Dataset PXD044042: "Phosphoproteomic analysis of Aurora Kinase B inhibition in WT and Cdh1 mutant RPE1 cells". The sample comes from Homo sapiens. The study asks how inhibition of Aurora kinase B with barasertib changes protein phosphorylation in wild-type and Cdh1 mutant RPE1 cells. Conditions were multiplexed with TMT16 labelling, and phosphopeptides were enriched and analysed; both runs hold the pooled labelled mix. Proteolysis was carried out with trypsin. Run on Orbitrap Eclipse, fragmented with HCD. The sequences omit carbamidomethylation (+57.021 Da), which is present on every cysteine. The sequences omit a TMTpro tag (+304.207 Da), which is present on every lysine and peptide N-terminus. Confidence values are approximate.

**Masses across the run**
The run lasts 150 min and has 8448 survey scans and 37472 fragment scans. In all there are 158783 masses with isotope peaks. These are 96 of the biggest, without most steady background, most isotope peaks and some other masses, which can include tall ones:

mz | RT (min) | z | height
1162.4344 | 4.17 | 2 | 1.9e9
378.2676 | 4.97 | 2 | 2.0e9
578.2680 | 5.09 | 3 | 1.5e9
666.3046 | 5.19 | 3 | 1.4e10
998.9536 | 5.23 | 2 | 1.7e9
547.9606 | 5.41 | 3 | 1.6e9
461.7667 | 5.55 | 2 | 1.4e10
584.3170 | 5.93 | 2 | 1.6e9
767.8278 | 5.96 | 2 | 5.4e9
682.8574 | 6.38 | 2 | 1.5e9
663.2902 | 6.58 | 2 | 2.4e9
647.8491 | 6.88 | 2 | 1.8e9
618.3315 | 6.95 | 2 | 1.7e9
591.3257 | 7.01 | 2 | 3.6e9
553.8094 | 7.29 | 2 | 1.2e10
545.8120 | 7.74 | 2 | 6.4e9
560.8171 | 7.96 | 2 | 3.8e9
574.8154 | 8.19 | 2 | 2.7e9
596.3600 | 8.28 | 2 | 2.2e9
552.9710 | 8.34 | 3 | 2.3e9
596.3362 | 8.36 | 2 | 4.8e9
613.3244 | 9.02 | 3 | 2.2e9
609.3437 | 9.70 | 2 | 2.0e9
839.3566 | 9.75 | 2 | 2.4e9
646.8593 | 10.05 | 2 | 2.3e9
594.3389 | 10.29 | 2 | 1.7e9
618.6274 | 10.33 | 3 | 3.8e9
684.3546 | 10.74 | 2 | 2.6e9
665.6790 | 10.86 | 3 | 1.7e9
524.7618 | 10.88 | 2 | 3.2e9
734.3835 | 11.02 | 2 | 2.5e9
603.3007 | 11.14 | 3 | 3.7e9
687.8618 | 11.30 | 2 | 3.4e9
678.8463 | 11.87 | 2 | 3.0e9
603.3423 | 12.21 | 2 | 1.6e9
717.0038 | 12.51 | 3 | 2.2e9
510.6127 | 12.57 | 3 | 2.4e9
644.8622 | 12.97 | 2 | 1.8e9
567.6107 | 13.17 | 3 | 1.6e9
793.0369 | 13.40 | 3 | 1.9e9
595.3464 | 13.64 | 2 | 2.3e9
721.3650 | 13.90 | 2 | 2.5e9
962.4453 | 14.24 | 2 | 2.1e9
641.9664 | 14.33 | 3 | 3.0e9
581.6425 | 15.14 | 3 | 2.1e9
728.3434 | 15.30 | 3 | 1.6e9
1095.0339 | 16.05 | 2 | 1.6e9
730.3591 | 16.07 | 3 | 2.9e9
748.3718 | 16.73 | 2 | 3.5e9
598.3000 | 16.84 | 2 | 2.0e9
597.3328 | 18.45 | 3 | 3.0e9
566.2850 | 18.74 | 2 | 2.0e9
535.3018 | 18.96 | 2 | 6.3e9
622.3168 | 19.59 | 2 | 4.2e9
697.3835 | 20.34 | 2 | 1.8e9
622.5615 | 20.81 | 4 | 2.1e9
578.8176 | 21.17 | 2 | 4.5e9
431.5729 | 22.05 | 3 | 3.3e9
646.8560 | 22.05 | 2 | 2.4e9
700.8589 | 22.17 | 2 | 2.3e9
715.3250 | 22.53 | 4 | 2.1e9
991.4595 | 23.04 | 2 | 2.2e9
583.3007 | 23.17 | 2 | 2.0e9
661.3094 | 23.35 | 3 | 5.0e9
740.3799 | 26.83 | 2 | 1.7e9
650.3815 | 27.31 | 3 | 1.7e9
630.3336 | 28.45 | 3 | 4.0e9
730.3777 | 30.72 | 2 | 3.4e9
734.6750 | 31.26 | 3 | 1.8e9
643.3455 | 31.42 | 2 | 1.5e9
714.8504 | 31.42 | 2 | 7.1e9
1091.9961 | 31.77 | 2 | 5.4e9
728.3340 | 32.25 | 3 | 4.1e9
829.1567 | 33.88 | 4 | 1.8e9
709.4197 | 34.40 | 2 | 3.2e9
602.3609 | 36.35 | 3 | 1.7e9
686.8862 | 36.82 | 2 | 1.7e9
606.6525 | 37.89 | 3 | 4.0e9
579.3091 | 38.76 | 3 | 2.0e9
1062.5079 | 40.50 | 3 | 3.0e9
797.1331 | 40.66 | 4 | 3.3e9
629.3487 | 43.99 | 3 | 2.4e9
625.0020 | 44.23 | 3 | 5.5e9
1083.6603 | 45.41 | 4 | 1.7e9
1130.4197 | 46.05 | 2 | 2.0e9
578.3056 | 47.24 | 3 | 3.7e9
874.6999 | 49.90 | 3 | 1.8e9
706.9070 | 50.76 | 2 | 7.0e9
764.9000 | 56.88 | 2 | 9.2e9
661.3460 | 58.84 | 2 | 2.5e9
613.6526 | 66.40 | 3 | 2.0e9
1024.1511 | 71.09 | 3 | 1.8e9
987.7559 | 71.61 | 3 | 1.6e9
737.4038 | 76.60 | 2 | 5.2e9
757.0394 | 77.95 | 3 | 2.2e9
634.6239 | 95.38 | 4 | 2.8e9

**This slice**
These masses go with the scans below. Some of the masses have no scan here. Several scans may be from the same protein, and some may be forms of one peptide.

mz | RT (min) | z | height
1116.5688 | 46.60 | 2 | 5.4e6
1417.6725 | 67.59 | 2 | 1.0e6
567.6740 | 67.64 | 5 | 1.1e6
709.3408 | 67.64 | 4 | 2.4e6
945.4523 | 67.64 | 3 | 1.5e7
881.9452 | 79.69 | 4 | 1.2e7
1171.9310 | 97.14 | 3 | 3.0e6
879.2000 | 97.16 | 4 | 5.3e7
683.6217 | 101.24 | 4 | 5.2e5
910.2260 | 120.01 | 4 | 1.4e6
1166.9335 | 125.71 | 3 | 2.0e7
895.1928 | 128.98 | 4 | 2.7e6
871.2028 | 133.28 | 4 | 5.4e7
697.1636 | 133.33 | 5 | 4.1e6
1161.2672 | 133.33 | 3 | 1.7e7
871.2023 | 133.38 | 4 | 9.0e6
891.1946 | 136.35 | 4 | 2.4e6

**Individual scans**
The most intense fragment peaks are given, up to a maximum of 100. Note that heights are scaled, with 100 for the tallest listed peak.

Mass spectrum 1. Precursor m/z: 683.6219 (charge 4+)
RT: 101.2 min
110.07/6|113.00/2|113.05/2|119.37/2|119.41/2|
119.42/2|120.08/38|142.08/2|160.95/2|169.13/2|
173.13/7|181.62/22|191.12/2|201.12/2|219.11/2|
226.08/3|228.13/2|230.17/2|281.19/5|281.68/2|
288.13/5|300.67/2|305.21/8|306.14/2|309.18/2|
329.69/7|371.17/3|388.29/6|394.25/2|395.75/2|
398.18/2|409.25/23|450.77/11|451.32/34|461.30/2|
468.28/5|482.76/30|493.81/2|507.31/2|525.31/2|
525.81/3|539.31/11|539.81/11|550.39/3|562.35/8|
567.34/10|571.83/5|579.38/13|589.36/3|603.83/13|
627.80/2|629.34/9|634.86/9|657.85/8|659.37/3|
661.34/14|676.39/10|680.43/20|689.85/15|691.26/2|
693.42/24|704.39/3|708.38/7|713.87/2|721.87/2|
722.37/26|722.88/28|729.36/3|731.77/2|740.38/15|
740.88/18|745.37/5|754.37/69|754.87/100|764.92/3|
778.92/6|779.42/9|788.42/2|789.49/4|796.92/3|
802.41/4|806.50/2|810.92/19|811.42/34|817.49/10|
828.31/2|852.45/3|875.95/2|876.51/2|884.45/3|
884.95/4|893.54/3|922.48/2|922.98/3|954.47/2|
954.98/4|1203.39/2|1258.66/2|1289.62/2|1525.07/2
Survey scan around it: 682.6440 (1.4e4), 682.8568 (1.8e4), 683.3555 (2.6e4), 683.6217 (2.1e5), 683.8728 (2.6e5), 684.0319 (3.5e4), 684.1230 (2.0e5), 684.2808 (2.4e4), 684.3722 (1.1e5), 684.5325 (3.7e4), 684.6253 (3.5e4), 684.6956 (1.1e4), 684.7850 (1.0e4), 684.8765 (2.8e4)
Assignments: y1 = 451.32, y2 = 579.38, y3 = 693.42, y4 = 806.50, y5 = 893.54, y16^3 = 722.37, b1 = 468.28, b2 = 567.34, b3 = 680.43, b4 = 817.49, b4^2 = 409.25, b5^2 = 482.76, b6^2 = 539.31, b7^2 = 603.83, b8^2 = 661.34, b9^2 = 689.85, b10^2 = 754.37, b11^2 = 810.92, b12^2 = 884.45, y2-17 = 562.35, y2-17^2 = 281.68, y3-17 = 676.39, y5-17 = 876.51, b10-18^2 = 745.37, b14-18^2 = 954.47, a4 = 789.49, internal SI-28 = 173.13, internal FA-28 = 191.12, internal SI = 201.12, internal FA = 219.11, internal IN = 228.13, internal FAS-18 = 288.13, internal FAS = 306.14, internal LHM(ox) = 398.18, immonium H = 110.07, immonium F = 120.08, intact tag = 305.21, b6^2 M+1 = 539.81, b10^2 M+1 = 754.87, b11^2 M+1 = 811.42, b12^2 M+1 = 884.95, b14-18^2 M+1 = 954.98
Peptide candidates:
1) YVLHM(ox)IEDGEIFASINQK (prob. 0.99)

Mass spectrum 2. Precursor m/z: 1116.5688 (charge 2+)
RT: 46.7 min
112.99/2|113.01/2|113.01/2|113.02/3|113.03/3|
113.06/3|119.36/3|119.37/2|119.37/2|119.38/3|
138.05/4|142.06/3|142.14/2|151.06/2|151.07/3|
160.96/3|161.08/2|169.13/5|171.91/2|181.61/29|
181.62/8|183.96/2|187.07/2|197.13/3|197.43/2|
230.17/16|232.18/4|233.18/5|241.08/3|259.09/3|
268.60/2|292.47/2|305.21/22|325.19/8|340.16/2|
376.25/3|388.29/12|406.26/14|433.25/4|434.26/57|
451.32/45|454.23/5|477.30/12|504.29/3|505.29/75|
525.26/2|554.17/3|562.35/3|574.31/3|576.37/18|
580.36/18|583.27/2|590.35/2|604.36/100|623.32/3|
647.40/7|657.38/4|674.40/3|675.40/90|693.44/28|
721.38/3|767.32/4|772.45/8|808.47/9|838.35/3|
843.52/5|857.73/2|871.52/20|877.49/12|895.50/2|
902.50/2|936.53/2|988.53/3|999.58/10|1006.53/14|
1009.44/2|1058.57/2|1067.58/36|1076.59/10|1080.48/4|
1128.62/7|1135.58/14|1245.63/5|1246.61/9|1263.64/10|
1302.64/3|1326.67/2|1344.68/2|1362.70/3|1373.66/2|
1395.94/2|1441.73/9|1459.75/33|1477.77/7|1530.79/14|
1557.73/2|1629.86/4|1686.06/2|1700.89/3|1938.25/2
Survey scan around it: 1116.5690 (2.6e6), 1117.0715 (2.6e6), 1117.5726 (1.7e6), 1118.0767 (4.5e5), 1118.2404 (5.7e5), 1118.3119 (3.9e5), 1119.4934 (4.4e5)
Assignments: y1 = 451.32, y2 = 580.36, y3 = 693.44, y4 = 808.47, y10 = 1557.73, b1 = 434.26, b2 = 505.29, b3 = 604.36, b4 = 675.40, b5 = 772.45, b6 = 871.52, b7 = 999.58, b8 = 1128.62, y2-18 = 562.35, y5-98 = 877.49, y6-98 = 1006.53, y7-98 = 1135.58, y8-98 = 1263.64, y9-98 = 1362.70, y10-98 = 1459.75, y11-98 = 1530.79, y12-98 = 1629.86, y13-98 = 1700.89, b4-18 = 657.38, b10-98 = 1326.67, a1 = 406.26, a2 = 477.30, a3 = 576.37, a4 = 647.40, a6 = 843.52, p-98^2 = 1067.58, internal PV-28 = 169.13, internal PV = 197.13, internal EE-18 = 241.08, internal EE = 259.09, internal PVQ = 325.19, internal PVQE = 454.23, internal PVQEE = 583.27, intact tag = 305.21
Peptide candidates:
1) EAVAPVQEES(ph)DLEK (prob. 0.99)

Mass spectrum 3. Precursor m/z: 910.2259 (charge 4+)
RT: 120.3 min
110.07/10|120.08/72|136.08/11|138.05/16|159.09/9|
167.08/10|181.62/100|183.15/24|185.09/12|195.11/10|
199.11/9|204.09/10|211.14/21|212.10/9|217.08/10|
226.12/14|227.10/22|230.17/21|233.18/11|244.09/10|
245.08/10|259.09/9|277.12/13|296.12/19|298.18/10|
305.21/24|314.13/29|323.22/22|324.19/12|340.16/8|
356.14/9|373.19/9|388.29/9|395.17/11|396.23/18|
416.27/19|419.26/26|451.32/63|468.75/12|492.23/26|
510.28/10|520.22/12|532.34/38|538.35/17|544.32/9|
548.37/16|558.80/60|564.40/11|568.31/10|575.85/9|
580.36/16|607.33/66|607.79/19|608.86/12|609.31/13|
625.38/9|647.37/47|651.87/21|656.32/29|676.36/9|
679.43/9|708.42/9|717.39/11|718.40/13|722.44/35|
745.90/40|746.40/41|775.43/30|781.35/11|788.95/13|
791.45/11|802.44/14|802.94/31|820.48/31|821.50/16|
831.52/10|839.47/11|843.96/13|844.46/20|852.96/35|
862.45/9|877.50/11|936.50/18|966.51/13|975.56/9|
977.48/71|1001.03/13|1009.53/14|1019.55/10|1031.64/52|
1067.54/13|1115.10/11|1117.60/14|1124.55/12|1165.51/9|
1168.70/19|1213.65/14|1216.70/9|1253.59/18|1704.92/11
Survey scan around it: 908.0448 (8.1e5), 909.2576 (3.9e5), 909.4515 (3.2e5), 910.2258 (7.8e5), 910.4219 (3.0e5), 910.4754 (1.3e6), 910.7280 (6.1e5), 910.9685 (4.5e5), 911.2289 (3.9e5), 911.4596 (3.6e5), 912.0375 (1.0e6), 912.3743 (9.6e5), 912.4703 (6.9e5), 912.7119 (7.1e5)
Assignments: y1 = 451.32, y2 = 538.35, y3 = 625.38, y4 = 722.44, y8^2 = 607.79, y9^2 = 656.32, b7^2 = 544.32, b9^2 = 651.87, b10^2 = 717.39, b11^2 = 745.90, b12^2 = 802.44, b13 = 1704.92, b13^2 = 852.96, b16^2 = 1009.53, y5-98 = 791.45, y5-98^2 = 396.23, y7-98 = 1019.55, y7-98^2 = 510.28, y8-98^2 = 558.80, y9-98 = 1213.65, y9-98^2 = 607.33, b13-18^2 = 843.96, internal PES-18 = 296.12, internal SPI = 298.18, internal PES = 314.13, intact tag = 305.21, b11^2 M+1 = 746.40, b13-18^2 M+1 = 844.46
Peptide candidates:
1) REAEALLQSMGLTPESPIVPPPMS(ph)PSSK (prob. 0.99)

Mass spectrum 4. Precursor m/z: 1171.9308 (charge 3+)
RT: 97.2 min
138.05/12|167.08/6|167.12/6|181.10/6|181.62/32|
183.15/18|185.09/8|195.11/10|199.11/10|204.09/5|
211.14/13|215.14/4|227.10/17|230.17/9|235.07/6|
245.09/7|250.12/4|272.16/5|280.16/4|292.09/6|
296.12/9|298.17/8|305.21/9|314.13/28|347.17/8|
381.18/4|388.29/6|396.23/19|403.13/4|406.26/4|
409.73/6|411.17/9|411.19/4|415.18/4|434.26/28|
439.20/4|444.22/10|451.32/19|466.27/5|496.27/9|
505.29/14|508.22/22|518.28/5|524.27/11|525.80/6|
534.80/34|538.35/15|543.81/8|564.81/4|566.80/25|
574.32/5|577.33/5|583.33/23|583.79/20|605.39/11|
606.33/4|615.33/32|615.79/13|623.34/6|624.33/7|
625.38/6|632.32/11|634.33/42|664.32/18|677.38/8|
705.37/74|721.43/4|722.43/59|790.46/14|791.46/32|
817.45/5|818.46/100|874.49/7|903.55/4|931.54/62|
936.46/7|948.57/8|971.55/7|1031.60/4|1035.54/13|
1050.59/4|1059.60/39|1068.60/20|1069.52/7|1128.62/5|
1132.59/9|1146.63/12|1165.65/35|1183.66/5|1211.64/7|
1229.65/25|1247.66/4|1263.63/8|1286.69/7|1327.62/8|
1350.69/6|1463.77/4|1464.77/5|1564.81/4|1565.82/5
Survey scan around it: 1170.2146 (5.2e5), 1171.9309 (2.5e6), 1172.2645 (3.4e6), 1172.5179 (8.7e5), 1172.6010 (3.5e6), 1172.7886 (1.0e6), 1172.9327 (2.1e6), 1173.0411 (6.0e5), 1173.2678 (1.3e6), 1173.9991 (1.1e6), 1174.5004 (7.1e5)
Relative to scan 3, the neutral mass is about 124.10 Da lighter. The peaks in common include that scan's y1, y2, y3 and y4.
Assignments: y1 = 451.32, y2 = 538.35, y3 = 625.38, y4 = 722.43, y8^2 = 615.79, y9 = 1327.62, y9^2 = 664.32, b1 = 434.26, b2 = 505.29, b3 = 634.33, b4 = 705.37, b5 = 818.46, b6 = 931.54, b7 = 1059.60, b8 = 1146.63, b10 = 1350.69, b11 = 1463.77, b12 = 1564.81, y5-98 = 791.46, y5-98^2 = 396.23, y7-98 = 1035.54, y7-64 = 1069.52, y7-98^2 = 518.28, y8-98 = 1132.59, y8-98^2 = 566.80, y8-64^2 = 583.79, y9-98 = 1229.65, y9-64 = 1263.63, y9-98^2 = 615.33, y9-64^2 = 632.32, b8-18 = 1128.62, b10-64 = 1286.69, a1 = 406.26, a4 = 677.38, a5 = 790.46, a6 = 903.55, a7 = 1031.60, internal SP-18 = 167.08, internal PP-28 = 167.12, internal TP-18 = 181.10, internal PI-28 = 183.15, internal SP = 185.09, internal PP = 195.11, internal TP = 199.11, internal PI = 211.14, internal LT = 215.14, internal PE = 227.10, internal SM(ox) = 235.07, internal PM(ox) = 245.09, internal GLT = 272.16, internal SPI-18 = 280.16, internal SM(ox)G = 292.09, internal PES-18 = 296.12, internal SPI = 298.17, internal PES = 314.13, internal PESP = 411.19, internal TPES = 415.18, internal PPPM(ox) = 439.20, internal PESPI = 524.27, internal PESPIV = 623.34, intact tag = 305.21, b11 M+1 = 1464.77, b12 M+1 = 1565.82
Peptide candidates:
1) EAEALLQSM(ox)GLTPESPIVPPPM(ox)S(ph)PSSK (prob. 0.99)

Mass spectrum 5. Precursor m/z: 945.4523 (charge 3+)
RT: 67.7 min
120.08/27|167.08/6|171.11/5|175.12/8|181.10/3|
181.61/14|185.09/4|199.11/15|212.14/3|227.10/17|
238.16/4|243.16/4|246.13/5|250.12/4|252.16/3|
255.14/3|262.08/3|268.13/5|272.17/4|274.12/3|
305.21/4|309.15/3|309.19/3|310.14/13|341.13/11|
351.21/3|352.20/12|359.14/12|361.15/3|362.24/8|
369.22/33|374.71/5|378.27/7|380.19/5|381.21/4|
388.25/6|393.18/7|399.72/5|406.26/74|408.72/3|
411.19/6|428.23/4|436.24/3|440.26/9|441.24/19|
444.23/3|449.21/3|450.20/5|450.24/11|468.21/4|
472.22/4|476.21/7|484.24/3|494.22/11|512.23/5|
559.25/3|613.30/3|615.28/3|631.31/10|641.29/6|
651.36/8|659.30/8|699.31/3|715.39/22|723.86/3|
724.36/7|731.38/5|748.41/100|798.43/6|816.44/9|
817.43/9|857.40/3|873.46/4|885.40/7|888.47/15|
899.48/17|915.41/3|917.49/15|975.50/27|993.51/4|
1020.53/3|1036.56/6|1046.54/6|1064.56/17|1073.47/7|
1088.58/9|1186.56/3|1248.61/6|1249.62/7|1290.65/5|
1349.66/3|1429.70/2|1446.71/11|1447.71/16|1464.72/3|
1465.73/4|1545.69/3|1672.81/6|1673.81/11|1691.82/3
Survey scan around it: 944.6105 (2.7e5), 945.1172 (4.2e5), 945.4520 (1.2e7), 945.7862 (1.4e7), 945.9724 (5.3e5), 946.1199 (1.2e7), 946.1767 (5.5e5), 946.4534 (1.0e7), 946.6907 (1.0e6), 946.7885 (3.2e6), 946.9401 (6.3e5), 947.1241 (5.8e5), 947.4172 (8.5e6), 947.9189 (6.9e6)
Assignments: y1 = 175.12, y2 = 272.17, y3 = 369.22, y4 = 440.26, y6 = 651.36, y7 = 748.41, y7^2 = 374.71, y8 = 915.41, y10 = 1073.47, y11 = 1186.56, b1 = 406.26, b4 = 715.39, b5 = 816.44, b6 = 917.49, b7 = 1064.56, b9 = 1290.65, y2-17 = 255.14, y3-18 = 351.21, y3-17 = 352.20, y7-17 = 731.38, y8-98 = 817.43, y9-98 = 888.47, y10-98 = 975.50, y11-98 = 1088.58, y12-98 = 1248.61, y13-98 = 1349.66, y14-98 = 1446.71, y14-98^2 = 723.86, y16-98 = 1672.81, b5-18 = 798.43, b6-18 = 899.48, b7-18 = 1046.54, a1 = 378.27, a7 = 1036.56, internal PT-28 = 171.11, internal PT-18 = 181.10, internal PT = 199.11, internal PE = 227.10, internal CL-28 = 246.13, internal TC = 262.08, internal CL = 274.12, internal PPN = 309.15, internal PPD = 310.14, internal PTC-18 = 341.13, internal PTC = 359.14, internal CLS = 361.15, internal PPNA = 380.19, internal PPDT = 411.19, internal PTCL = 472.22, internal PPDTT = 512.23, internal PTCLS = 559.25, internal PPDTTF = 659.30, immonium F = 120.08, intact tag = 305.21, y12-98 M+1 = 1249.62, y14-98 M+1 = 1447.71, y16-98 M+1 = 1673.81
Peptide candidates:
1) TPPDTTFPEPTCLSAS(ph)PPNAPPR (prob. 0.99)

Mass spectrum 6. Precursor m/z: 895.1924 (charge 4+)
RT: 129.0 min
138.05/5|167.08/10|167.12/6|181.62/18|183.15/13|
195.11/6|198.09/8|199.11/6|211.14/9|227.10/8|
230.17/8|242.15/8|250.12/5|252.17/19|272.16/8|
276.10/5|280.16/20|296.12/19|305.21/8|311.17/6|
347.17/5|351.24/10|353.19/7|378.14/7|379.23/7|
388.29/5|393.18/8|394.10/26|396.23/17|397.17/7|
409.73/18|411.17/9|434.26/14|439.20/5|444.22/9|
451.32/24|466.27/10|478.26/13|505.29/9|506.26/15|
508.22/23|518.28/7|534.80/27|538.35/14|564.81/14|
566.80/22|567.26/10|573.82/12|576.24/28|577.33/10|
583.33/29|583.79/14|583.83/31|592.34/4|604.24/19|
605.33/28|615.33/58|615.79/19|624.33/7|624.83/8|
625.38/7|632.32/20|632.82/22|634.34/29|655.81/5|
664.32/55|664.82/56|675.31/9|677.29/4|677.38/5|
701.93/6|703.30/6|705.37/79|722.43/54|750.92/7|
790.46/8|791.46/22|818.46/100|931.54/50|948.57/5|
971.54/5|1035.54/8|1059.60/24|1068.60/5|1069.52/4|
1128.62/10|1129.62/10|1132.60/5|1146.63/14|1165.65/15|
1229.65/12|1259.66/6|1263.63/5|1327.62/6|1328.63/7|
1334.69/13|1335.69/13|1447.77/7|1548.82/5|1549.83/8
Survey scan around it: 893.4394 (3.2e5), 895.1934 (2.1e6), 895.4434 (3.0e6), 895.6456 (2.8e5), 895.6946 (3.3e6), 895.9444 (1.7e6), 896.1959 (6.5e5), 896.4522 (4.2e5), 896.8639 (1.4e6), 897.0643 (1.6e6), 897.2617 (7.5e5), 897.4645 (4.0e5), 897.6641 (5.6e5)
Compared with scan 4, this peptide measures about 63.97 Da heavier. Recurring here: scan 4's b8, y1, y2, y3, y4, y8^2, y9 and y9^2.
Assignments: y1 = 451.32, y2 = 538.35, y3 = 625.38, y4 = 722.43, y7^2 = 567.26, y8^2 = 615.79, y9 = 1327.62, y9^2 = 664.32, b1 = 434.26, b2 = 505.29, b3 = 634.34, b4 = 705.37, b5 = 818.46, b6 = 931.54, b7 = 1059.60, b8 = 1146.63, b10 = 1334.69, b11 = 1447.77, b12 = 1548.82, y5-98 = 791.46, y5-98^2 = 396.23, y7-98 = 1035.54, y7-64 = 1069.52, y7-98^2 = 518.28, y8-98 = 1132.60, y8-98^2 = 566.80, y8-64^2 = 583.79, y9-98 = 1229.65, y9-64 = 1263.63, y9-98^2 = 615.33, y9-64^2 = 632.32, b8-18 = 1128.62, b9-18 = 1259.66, a4 = 677.38, a5 = 790.46, internal PP-28 = 167.12, internal PI-28 = 183.15, internal PP = 195.11, internal TP = 199.11, internal PI = 211.14, internal PE = 227.10, internal LQ = 242.15, internal GLT = 272.16, internal SMG = 276.10, internal S(ph)PI = 378.14, internal PES(ph) = 394.10, internal PPPM(ox) = 439.20, internal PES(ph)PI = 604.24, internal PES(ph)PIV = 703.30, intact tag = 305.21, y9-64^2 M+1 = 632.82, y9^2 M+1 = 664.82, b8-18 M+1 = 1129.62, y9 M+1 = 1328.63, b10 M+1 = 1335.69, b12 M+1 = 1549.83
Peptide candidates:
1) EAEALLQSMGLTPES(ph)PIVPPPM(ox)S(ph)PSSK (prob. 0.95)
2) EAEALLQSMGLT(ph)PESPIVPPPM(ox)S(ph)PSSK (prob. 0.05)

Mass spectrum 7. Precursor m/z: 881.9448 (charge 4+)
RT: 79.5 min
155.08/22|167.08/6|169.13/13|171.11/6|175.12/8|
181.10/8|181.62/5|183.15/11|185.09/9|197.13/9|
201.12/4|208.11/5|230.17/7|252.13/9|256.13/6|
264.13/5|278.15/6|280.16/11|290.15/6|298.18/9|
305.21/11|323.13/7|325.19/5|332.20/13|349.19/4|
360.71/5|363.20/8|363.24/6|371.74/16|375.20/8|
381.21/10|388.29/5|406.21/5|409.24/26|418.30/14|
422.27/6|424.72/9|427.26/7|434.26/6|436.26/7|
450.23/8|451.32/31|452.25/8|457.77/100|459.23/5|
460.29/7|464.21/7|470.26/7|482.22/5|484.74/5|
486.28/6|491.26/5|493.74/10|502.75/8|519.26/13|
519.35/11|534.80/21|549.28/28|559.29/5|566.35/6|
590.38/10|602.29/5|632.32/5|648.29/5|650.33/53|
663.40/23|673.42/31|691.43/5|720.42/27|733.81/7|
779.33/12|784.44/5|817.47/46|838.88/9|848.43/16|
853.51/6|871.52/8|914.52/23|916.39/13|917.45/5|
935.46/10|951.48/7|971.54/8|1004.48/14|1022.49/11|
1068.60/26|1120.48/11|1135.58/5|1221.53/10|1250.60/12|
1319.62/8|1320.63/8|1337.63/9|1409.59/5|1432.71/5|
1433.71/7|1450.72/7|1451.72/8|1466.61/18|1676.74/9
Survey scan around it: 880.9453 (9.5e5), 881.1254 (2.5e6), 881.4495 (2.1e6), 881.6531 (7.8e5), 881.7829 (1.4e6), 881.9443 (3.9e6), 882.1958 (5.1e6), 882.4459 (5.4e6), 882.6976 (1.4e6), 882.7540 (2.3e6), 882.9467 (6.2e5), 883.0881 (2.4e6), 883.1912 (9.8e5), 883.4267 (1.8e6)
Assignments: y1 = 451.32, y2 = 566.35, y3 = 663.40, y3^2 = 332.20, y4 = 720.42, y4^2 = 360.71, y5 = 817.47, y5^2 = 409.24, y6 = 914.52, y6^2 = 457.77, y7 = 971.54, y7^2 = 486.28, y8 = 1068.60, y8^2 = 534.80, b1 = 434.26, b2 = 549.28, b3 = 650.33, b5 = 848.43, b6 = 935.46, b7 = 1022.49, b8 = 1135.58, b9 = 1250.60, b10 = 1337.63, b11 = 1450.72, b3-18 = 632.32, b6-18 = 917.45, b7-18 = 1004.48, b10-18 = 1319.62, b11-18 = 1432.71, internal PG = 155.08, internal PS-18 = 167.08, internal PV-28 = 169.13, internal AV = 171.11, internal PS = 185.09, internal PV = 197.13, internal SL = 201.12, internal PGP = 252.13, internal PVT-18 = 280.16, internal PVT = 298.18, internal AVPG = 325.19, internal PGPP = 349.19, internal PSPV = 381.21, internal PGPPG = 406.21, internal PPGPD = 464.21, internal PVTTA = 470.26, intact tag = 305.21, b10-18 M+1 = 1320.63, b11-18 M+1 = 1433.71, b11 M+1 = 1451.72
Peptide candidates:
1) EDTPTSSLDSLSS(ph)PSPVTTAVPGPPGPDK (prob. 0.45)
2) EDTPTSSLDSLSSPS(ph)PVTTAVPGPPGPDK (prob. 0.35)
3) EDTPTSSLDSLS(ph)SPSPVTTAVPGPPGPDK (prob. 0.05)

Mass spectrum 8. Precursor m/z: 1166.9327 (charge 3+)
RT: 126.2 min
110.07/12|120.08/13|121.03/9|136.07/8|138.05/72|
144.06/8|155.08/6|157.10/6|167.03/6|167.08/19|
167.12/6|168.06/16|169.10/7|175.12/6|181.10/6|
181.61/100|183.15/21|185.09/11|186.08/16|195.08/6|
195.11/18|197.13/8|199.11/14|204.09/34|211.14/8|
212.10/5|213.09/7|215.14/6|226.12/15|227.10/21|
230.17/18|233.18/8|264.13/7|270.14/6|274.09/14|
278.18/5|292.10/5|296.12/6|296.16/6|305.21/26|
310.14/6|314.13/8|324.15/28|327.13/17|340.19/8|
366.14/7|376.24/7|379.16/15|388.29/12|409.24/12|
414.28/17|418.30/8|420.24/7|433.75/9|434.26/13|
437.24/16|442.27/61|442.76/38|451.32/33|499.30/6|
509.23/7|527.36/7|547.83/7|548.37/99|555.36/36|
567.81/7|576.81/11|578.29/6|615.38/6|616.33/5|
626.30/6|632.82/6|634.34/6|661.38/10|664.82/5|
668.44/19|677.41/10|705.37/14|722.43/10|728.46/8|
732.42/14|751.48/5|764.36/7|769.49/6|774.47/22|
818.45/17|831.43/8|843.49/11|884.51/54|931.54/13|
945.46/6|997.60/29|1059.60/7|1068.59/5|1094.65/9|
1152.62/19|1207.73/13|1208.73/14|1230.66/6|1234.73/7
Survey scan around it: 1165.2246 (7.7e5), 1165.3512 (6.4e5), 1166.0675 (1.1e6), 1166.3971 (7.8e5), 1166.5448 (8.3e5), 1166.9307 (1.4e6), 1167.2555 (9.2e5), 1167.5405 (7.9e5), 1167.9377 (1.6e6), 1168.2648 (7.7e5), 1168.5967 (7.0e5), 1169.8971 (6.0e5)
Assignments: y1 = 451.32, y4 = 722.43, y8^2 = 567.81, y9^2 = 616.33, b1 = 434.26, b3 = 634.34, b4 = 705.37, b5 = 818.45, b6 = 931.54, b7 = 1059.60, intact tag = 305.21
Peptide candidates:
1) EAEALLQSM(ox)GLTPES(ph)PIVPPPMSPSSK selected as M+1 (prob. 0.30)
2) EAEALLQS(ph)M(ox)GLTPESPIVPPPMSPSSK selected as M+1 (prob. 0.20)
3) EAEALLQSM(ox)GLT(ph)PESPIVPPPMSPSSK selected as M+1 (prob. 0.20)
4) EAEALLQSM(ox)GLTPESPIVPPPMS(ph)PSSK selected as M+1 (prob. 0.10)
5) another sequence or form (prob. 0.20)

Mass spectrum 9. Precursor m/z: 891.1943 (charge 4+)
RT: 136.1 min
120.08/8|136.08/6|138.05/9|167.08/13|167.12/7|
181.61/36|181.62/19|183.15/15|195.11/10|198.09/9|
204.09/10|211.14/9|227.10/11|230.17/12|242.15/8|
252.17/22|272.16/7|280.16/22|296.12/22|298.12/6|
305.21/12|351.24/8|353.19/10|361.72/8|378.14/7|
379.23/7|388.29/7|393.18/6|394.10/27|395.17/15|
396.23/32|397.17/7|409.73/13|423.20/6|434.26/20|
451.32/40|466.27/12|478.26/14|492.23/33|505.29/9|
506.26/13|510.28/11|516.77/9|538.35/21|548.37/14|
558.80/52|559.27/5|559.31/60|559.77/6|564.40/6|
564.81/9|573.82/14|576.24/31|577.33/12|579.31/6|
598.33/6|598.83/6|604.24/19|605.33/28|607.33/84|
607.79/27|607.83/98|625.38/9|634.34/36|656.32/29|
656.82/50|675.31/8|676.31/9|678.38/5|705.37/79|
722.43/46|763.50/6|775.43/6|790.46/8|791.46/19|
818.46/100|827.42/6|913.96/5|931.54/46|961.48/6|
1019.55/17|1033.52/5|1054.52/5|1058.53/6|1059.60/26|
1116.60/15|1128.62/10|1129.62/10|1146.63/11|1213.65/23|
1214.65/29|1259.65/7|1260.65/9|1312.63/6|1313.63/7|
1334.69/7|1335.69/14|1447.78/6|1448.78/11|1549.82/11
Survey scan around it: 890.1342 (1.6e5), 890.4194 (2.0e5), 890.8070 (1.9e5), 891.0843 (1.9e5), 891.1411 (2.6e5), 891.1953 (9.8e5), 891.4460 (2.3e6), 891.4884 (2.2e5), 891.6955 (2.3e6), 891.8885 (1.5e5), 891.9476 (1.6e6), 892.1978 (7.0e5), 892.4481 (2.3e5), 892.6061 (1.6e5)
Relative to scan 6, this peptide measures about 15.99 Da lighter. Shared peaks include scan 6's b7, b8, b10, b11, y1, y2, y3 and y4. Shifted by that mass, divided by the ion's charge: scan 6's y7^2 to 559.27, y8^2 to 607.79, y9^2 to 656.32.
Assignments: y1 = 451.32, y2 = 538.35, y3 = 625.38, y4 = 722.43, y4^2 = 361.72, y7^2 = 559.27, y8^2 = 607.79, y9^2 = 656.32, b1 = 434.26, b2 = 505.29, b3 = 634.34, b4 = 705.37, b5 = 818.46, b6 = 931.54, b7 = 1059.60, b8 = 1146.63, b10 = 1334.69, b11 = 1447.78, y5-98 = 791.46, y5-98^2 = 396.23, y7-98 = 1019.55, y7-98^2 = 510.28, y8-98 = 1116.60, y8-98^2 = 558.80, y9-98 = 1213.65, y9-98^2 = 607.33, b8-18 = 1128.62, b9-18 = 1259.65, b9-17 = 1260.65, a5 = 790.46, internal PP-28 = 167.12, internal PI-28 = 183.15, internal PP = 195.11, internal PI = 211.14, internal PE = 227.10, internal LQ = 242.15, internal GLT = 272.16, internal S(ph)PI = 378.14, internal PES(ph) = 394.10, internal PPPM = 423.20, internal PES(ph)PI = 604.24, intact tag = 305.21, y8-98^2 M+1 = 559.31, y7^2 M+1 = 559.77, y9-98^2 M+1 = 607.83, b8-18 M+1 = 1129.62, y9-98 M+1 = 1214.65
Peptide candidates:
1) EAEALLQSMGLTPES(ph)PIVPPPMS(ph)PSSK (prob. 0.70)
2) EAEALLQSMGLT(ph)PESPIVPPPMS(ph)PSSK (prob. 0.30)

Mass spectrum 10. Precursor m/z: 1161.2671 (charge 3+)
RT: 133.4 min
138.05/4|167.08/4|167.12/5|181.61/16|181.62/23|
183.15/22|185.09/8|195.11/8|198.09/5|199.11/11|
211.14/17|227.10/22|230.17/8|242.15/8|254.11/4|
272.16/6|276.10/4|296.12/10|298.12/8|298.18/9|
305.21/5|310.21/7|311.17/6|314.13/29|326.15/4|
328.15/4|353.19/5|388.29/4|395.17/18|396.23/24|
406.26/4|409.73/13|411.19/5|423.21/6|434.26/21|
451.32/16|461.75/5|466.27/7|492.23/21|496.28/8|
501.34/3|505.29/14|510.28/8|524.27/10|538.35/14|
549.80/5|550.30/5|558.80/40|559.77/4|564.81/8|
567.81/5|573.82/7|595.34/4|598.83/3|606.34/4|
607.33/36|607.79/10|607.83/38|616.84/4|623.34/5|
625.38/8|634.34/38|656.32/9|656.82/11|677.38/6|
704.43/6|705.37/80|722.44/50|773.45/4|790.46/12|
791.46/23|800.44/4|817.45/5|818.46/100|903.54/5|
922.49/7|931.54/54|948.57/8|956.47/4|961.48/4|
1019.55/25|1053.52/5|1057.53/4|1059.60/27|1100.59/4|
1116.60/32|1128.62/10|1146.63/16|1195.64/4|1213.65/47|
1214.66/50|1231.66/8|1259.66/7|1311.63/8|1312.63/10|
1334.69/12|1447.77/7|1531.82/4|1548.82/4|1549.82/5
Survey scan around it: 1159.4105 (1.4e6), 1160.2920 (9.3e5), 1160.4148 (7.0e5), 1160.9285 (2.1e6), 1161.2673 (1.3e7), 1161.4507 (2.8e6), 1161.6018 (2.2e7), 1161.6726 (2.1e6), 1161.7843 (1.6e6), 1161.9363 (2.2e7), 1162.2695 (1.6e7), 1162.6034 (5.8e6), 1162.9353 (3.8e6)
Compared with scan 4, this peptide measures about 31.99 Da lighter. The peaks in common include that scan's b5, b6, b7, b8, y1, y2, y3 and y4.
Assignments: y1 = 451.32, y2 = 538.35, y3 = 625.38, y4 = 722.44, y8^2 = 607.79, y9 = 1311.63, y9^2 = 656.32, b1 = 434.26, b2 = 505.29, b3 = 634.34, b4 = 705.37, b5 = 818.46, b6 = 931.54, b7 = 1059.60, b8 = 1146.63, b10 = 1334.69, b11 = 1447.77, b12 = 1548.82, y4-18 = 704.43, y5-98 = 791.46, y5-98^2 = 396.23, y6-98 = 922.49, y6-98^2 = 461.75, y7-98 = 1019.55, y7-98^2 = 510.28, y8-98 = 1116.60, y8-98^2 = 558.80, y9-98 = 1213.65, y9-98^2 = 607.33, b5-18 = 800.44, b9-18 = 1259.66, a1 = 406.26, a3 = 606.34, a4 = 677.38, a5 = 790.46, a6 = 903.54, internal SP-18 = 167.08, internal PP-28 = 167.12, internal PI-28 = 183.15, internal SP = 185.09, internal PP = 195.11, internal TP = 199.11, internal PI = 211.14, internal PE = 227.10, internal LQ = 242.15, internal GLT = 272.16, internal SMG = 276.10, internal PES-18 = 296.12, internal SPI = 298.18, internal PIV = 310.21, internal PES = 314.13, internal PPM = 326.15, internal TPE = 328.15, internal PESP = 411.19, internal PPPM = 423.21, internal PESPI = 524.27, internal PESPIV = 623.34, intact tag = 305.21, y9-98^2 M+1 = 607.83, y9^2 M+1 = 656.82, y9-98 M+1 = 1214.66, y9 M+1 = 1312.63, b12 M+1 = 1549.82
Peptide candidates:
1) EAEALLQSMGLTPESPIVPPPMS(ph)PSSK (prob. 0.99)

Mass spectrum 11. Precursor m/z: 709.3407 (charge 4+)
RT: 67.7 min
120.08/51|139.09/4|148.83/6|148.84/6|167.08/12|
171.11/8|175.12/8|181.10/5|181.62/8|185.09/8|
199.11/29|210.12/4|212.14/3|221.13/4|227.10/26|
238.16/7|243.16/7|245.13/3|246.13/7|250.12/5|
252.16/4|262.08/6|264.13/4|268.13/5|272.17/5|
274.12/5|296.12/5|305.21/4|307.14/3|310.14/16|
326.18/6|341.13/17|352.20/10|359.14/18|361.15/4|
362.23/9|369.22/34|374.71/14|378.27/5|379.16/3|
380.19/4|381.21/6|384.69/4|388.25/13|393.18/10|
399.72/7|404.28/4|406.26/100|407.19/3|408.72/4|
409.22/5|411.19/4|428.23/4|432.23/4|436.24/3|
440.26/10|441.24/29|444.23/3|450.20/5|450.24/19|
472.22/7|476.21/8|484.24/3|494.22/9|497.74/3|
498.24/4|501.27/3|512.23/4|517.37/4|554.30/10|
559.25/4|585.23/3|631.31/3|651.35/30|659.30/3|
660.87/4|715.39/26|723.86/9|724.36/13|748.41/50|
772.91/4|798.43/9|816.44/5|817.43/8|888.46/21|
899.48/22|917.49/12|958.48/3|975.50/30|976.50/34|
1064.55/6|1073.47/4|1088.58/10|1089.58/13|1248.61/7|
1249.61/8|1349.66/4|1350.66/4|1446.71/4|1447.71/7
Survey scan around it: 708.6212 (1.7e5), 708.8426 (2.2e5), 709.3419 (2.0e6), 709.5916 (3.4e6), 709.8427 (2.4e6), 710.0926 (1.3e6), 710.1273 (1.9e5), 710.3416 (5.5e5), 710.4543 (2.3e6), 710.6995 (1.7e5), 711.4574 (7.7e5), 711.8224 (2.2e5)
Same neutral mass as scan 5, at another charge and at about the same time. Shared peaks include that scan's y1, y2, y3, y4, y6, y7, y7^2 and y10.
Assignments: y1 = 175.12, y2 = 272.17, y3 = 369.22, y4 = 440.26, y5 = 554.30, y6 = 651.35, y6^2 = 326.18, y7 = 748.41, y7^2 = 374.71, y10 = 1073.47, b1 = 406.26, b4 = 715.39, b5 = 816.44, b6 = 917.49, b7 = 1064.55, y3-17 = 352.20, y8-98 = 817.43, y8-98^2 = 409.22, y9-98 = 888.46, y10-98 = 975.50, y11-98 = 1088.58, y12-98 = 1248.61, y13-98 = 1349.66, y14-98 = 1446.71, y14-98^2 = 723.86, b5-18 = 798.43, b6-18 = 899.48, a1 = 378.27, internal PT-28 = 171.11, internal PT-18 = 181.10, internal PT = 199.11, internal PE = 227.10, internal FP = 245.13, internal CL-28 = 246.13, internal TC = 262.08, internal CL = 274.12, internal PPD = 310.14, internal PTC-18 = 341.13, internal PTC = 359.14, internal CLS = 361.15, internal PPNA = 380.19, internal PPDT = 411.19, internal PTCL = 472.22, internal PPDTT = 512.23, internal PTCLS = 559.25, internal PEPTC = 585.23, internal PPDTTF = 659.30, immonium F = 120.08, intact tag = 305.21, y14-98^2 M+1 = 724.36, y10-98 M+1 = 976.50, y11-98 M+1 = 1089.58, y12-98 M+1 = 1249.61, y13-98 M+1 = 1350.66
Peptide candidates:
1) TPPDTTFPEPTCLSAS(ph)PPNAPPR (prob. 0.99)

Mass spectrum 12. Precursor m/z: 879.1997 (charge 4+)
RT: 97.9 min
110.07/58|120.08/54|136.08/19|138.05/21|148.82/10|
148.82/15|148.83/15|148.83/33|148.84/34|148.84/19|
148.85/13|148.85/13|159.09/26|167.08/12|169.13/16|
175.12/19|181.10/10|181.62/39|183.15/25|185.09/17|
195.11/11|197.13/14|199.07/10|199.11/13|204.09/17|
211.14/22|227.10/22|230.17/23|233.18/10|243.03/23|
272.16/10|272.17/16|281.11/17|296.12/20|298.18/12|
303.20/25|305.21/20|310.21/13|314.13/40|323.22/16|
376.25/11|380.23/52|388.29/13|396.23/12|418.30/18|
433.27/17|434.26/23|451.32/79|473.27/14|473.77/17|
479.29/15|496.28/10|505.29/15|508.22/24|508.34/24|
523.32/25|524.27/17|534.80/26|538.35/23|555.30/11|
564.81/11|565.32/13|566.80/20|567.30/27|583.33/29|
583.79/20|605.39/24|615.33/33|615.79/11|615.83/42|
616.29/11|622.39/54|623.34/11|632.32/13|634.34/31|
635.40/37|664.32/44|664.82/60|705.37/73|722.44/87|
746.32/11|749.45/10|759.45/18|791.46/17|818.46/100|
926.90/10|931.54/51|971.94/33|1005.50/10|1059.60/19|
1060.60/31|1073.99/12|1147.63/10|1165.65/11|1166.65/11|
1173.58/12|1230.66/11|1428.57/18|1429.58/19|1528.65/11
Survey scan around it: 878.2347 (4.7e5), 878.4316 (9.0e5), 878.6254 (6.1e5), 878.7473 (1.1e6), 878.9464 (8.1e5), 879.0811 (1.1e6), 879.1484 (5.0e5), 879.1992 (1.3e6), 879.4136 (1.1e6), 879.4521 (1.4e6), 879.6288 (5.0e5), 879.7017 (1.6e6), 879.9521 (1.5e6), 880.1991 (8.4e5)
Same neutral mass as scan 4, in a different charge state. Shared peaks include that scan's b5, b6, b7, y1, y2, y4, y8^2 and y9^2.
Assignments: y1 = 451.32, y2 = 538.35, y4 = 722.44, y8^2 = 615.79, y9^2 = 664.32, b1 = 434.26, b2 = 505.29, b3 = 634.34, b4 = 705.37, b5 = 818.46, b6 = 931.54, b7 = 1059.60, y5-98 = 791.46, y5-98^2 = 396.23, y8-98^2 = 566.80, y8-64^2 = 583.79, y9-98^2 = 615.33, y9-64^2 = 632.32, internal GLT = 272.16, internal PES-18 = 296.12, internal SPI = 298.18, internal PIV = 310.21, internal PES = 314.13, internal PESPI = 524.27, internal PESPIV = 623.34, intact tag = 305.21, y8-98^2 M+1 = 567.30, y9-98^2 M+1 = 615.83, y8^2 M+1 = 616.29, y9^2 M+1 = 664.82
Peptide candidates:
1) EAEALLQSM(ox)GLTPESPIVPPPM(ox)S(ph)PSSK (prob. 0.98)

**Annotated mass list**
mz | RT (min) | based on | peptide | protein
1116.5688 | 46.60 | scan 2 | EAVAPVQEES(ph)DLEK | DYNC1I2 (or a close relative)
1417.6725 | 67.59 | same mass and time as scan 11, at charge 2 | TPPDTTFPEPTCLSAS(ph)PPNAPPR | ARHGAP10
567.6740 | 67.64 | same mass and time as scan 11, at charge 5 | TPPDTTFPEPTCLSAS(ph)PPNAPPR | ARHGAP10
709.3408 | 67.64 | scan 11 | TPPDTTFPEPTCLSAS(ph)PPNAPPR | ARHGAP10
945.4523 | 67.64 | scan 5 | TPPDTTFPEPTCLSAS(ph)PPNAPPR | ARHGAP10
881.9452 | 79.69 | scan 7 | EDTPTSSLDSLSS(ph)PSPVTTAVPGPPGPDK (site uncertain) | ARHGAP10
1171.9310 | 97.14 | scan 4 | EAEALLQSM(ox)GLTPESPIVPPPM(ox)S(ph)PSSK | DYNC1I2
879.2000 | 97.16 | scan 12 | EAEALLQSM(ox)GLTPESPIVPPPM(ox)S(ph)PSSK | DYNC1I2
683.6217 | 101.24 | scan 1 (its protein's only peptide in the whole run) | YVLHM(ox)IEDGEIFASINQK | COPS3 (rests on one peptide)
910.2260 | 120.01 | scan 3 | REAEALLQSMGLTPESPIVPPPMS(ph)PSSK | DYNC1I2
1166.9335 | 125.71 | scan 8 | EAEALLQSM(ox)GLTPES(ph)PIVPPPMSPSSK selected as M+1 (only a guess) | DYNC1I2, if the peptide is right
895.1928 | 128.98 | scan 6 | EAEALLQSMGLTPES(ph)PIVPPPM(ox)S(ph)PSSK (site uncertain) | DYNC1I2
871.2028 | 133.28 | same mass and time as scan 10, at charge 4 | EAEALLQSMGLTPESPIVPPPMS(ph)PSSK | DYNC1I2
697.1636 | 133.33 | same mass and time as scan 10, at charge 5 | EAEALLQSMGLTPESPIVPPPMS(ph)PSSK | DYNC1I2
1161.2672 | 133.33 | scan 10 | EAEALLQSMGLTPESPIVPPPMS(ph)PSSK | DYNC1I2
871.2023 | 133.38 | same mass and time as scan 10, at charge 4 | EAEALLQSMGLTPESPIVPPPMS(ph)PSSK | DYNC1I2
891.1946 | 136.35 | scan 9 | EAEALLQSMGLTPES(ph)PIVPPPMS(ph)PSSK (site uncertain) | DYNC1I2

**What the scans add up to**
- Scans 2, 3, 4, 6, 9, 10 and 12: 3 peptides of Isoform 2B of Cytoplasmic dynein 1 intermediate chain 2 (DYNC1I2, Q13409-2). These scans cover residues 42-55 and 58-85 of its 632 residues. 1 of the peptides could also come from a close relative. Scan 8 may belong here too.
- Scans 5, 7 and 11: 2 peptides of Rho GTPase-activating protein 10 (ARHGAP10, A1A4S6). These scans cover residues 576-598 and 631-659 of its 786 residues.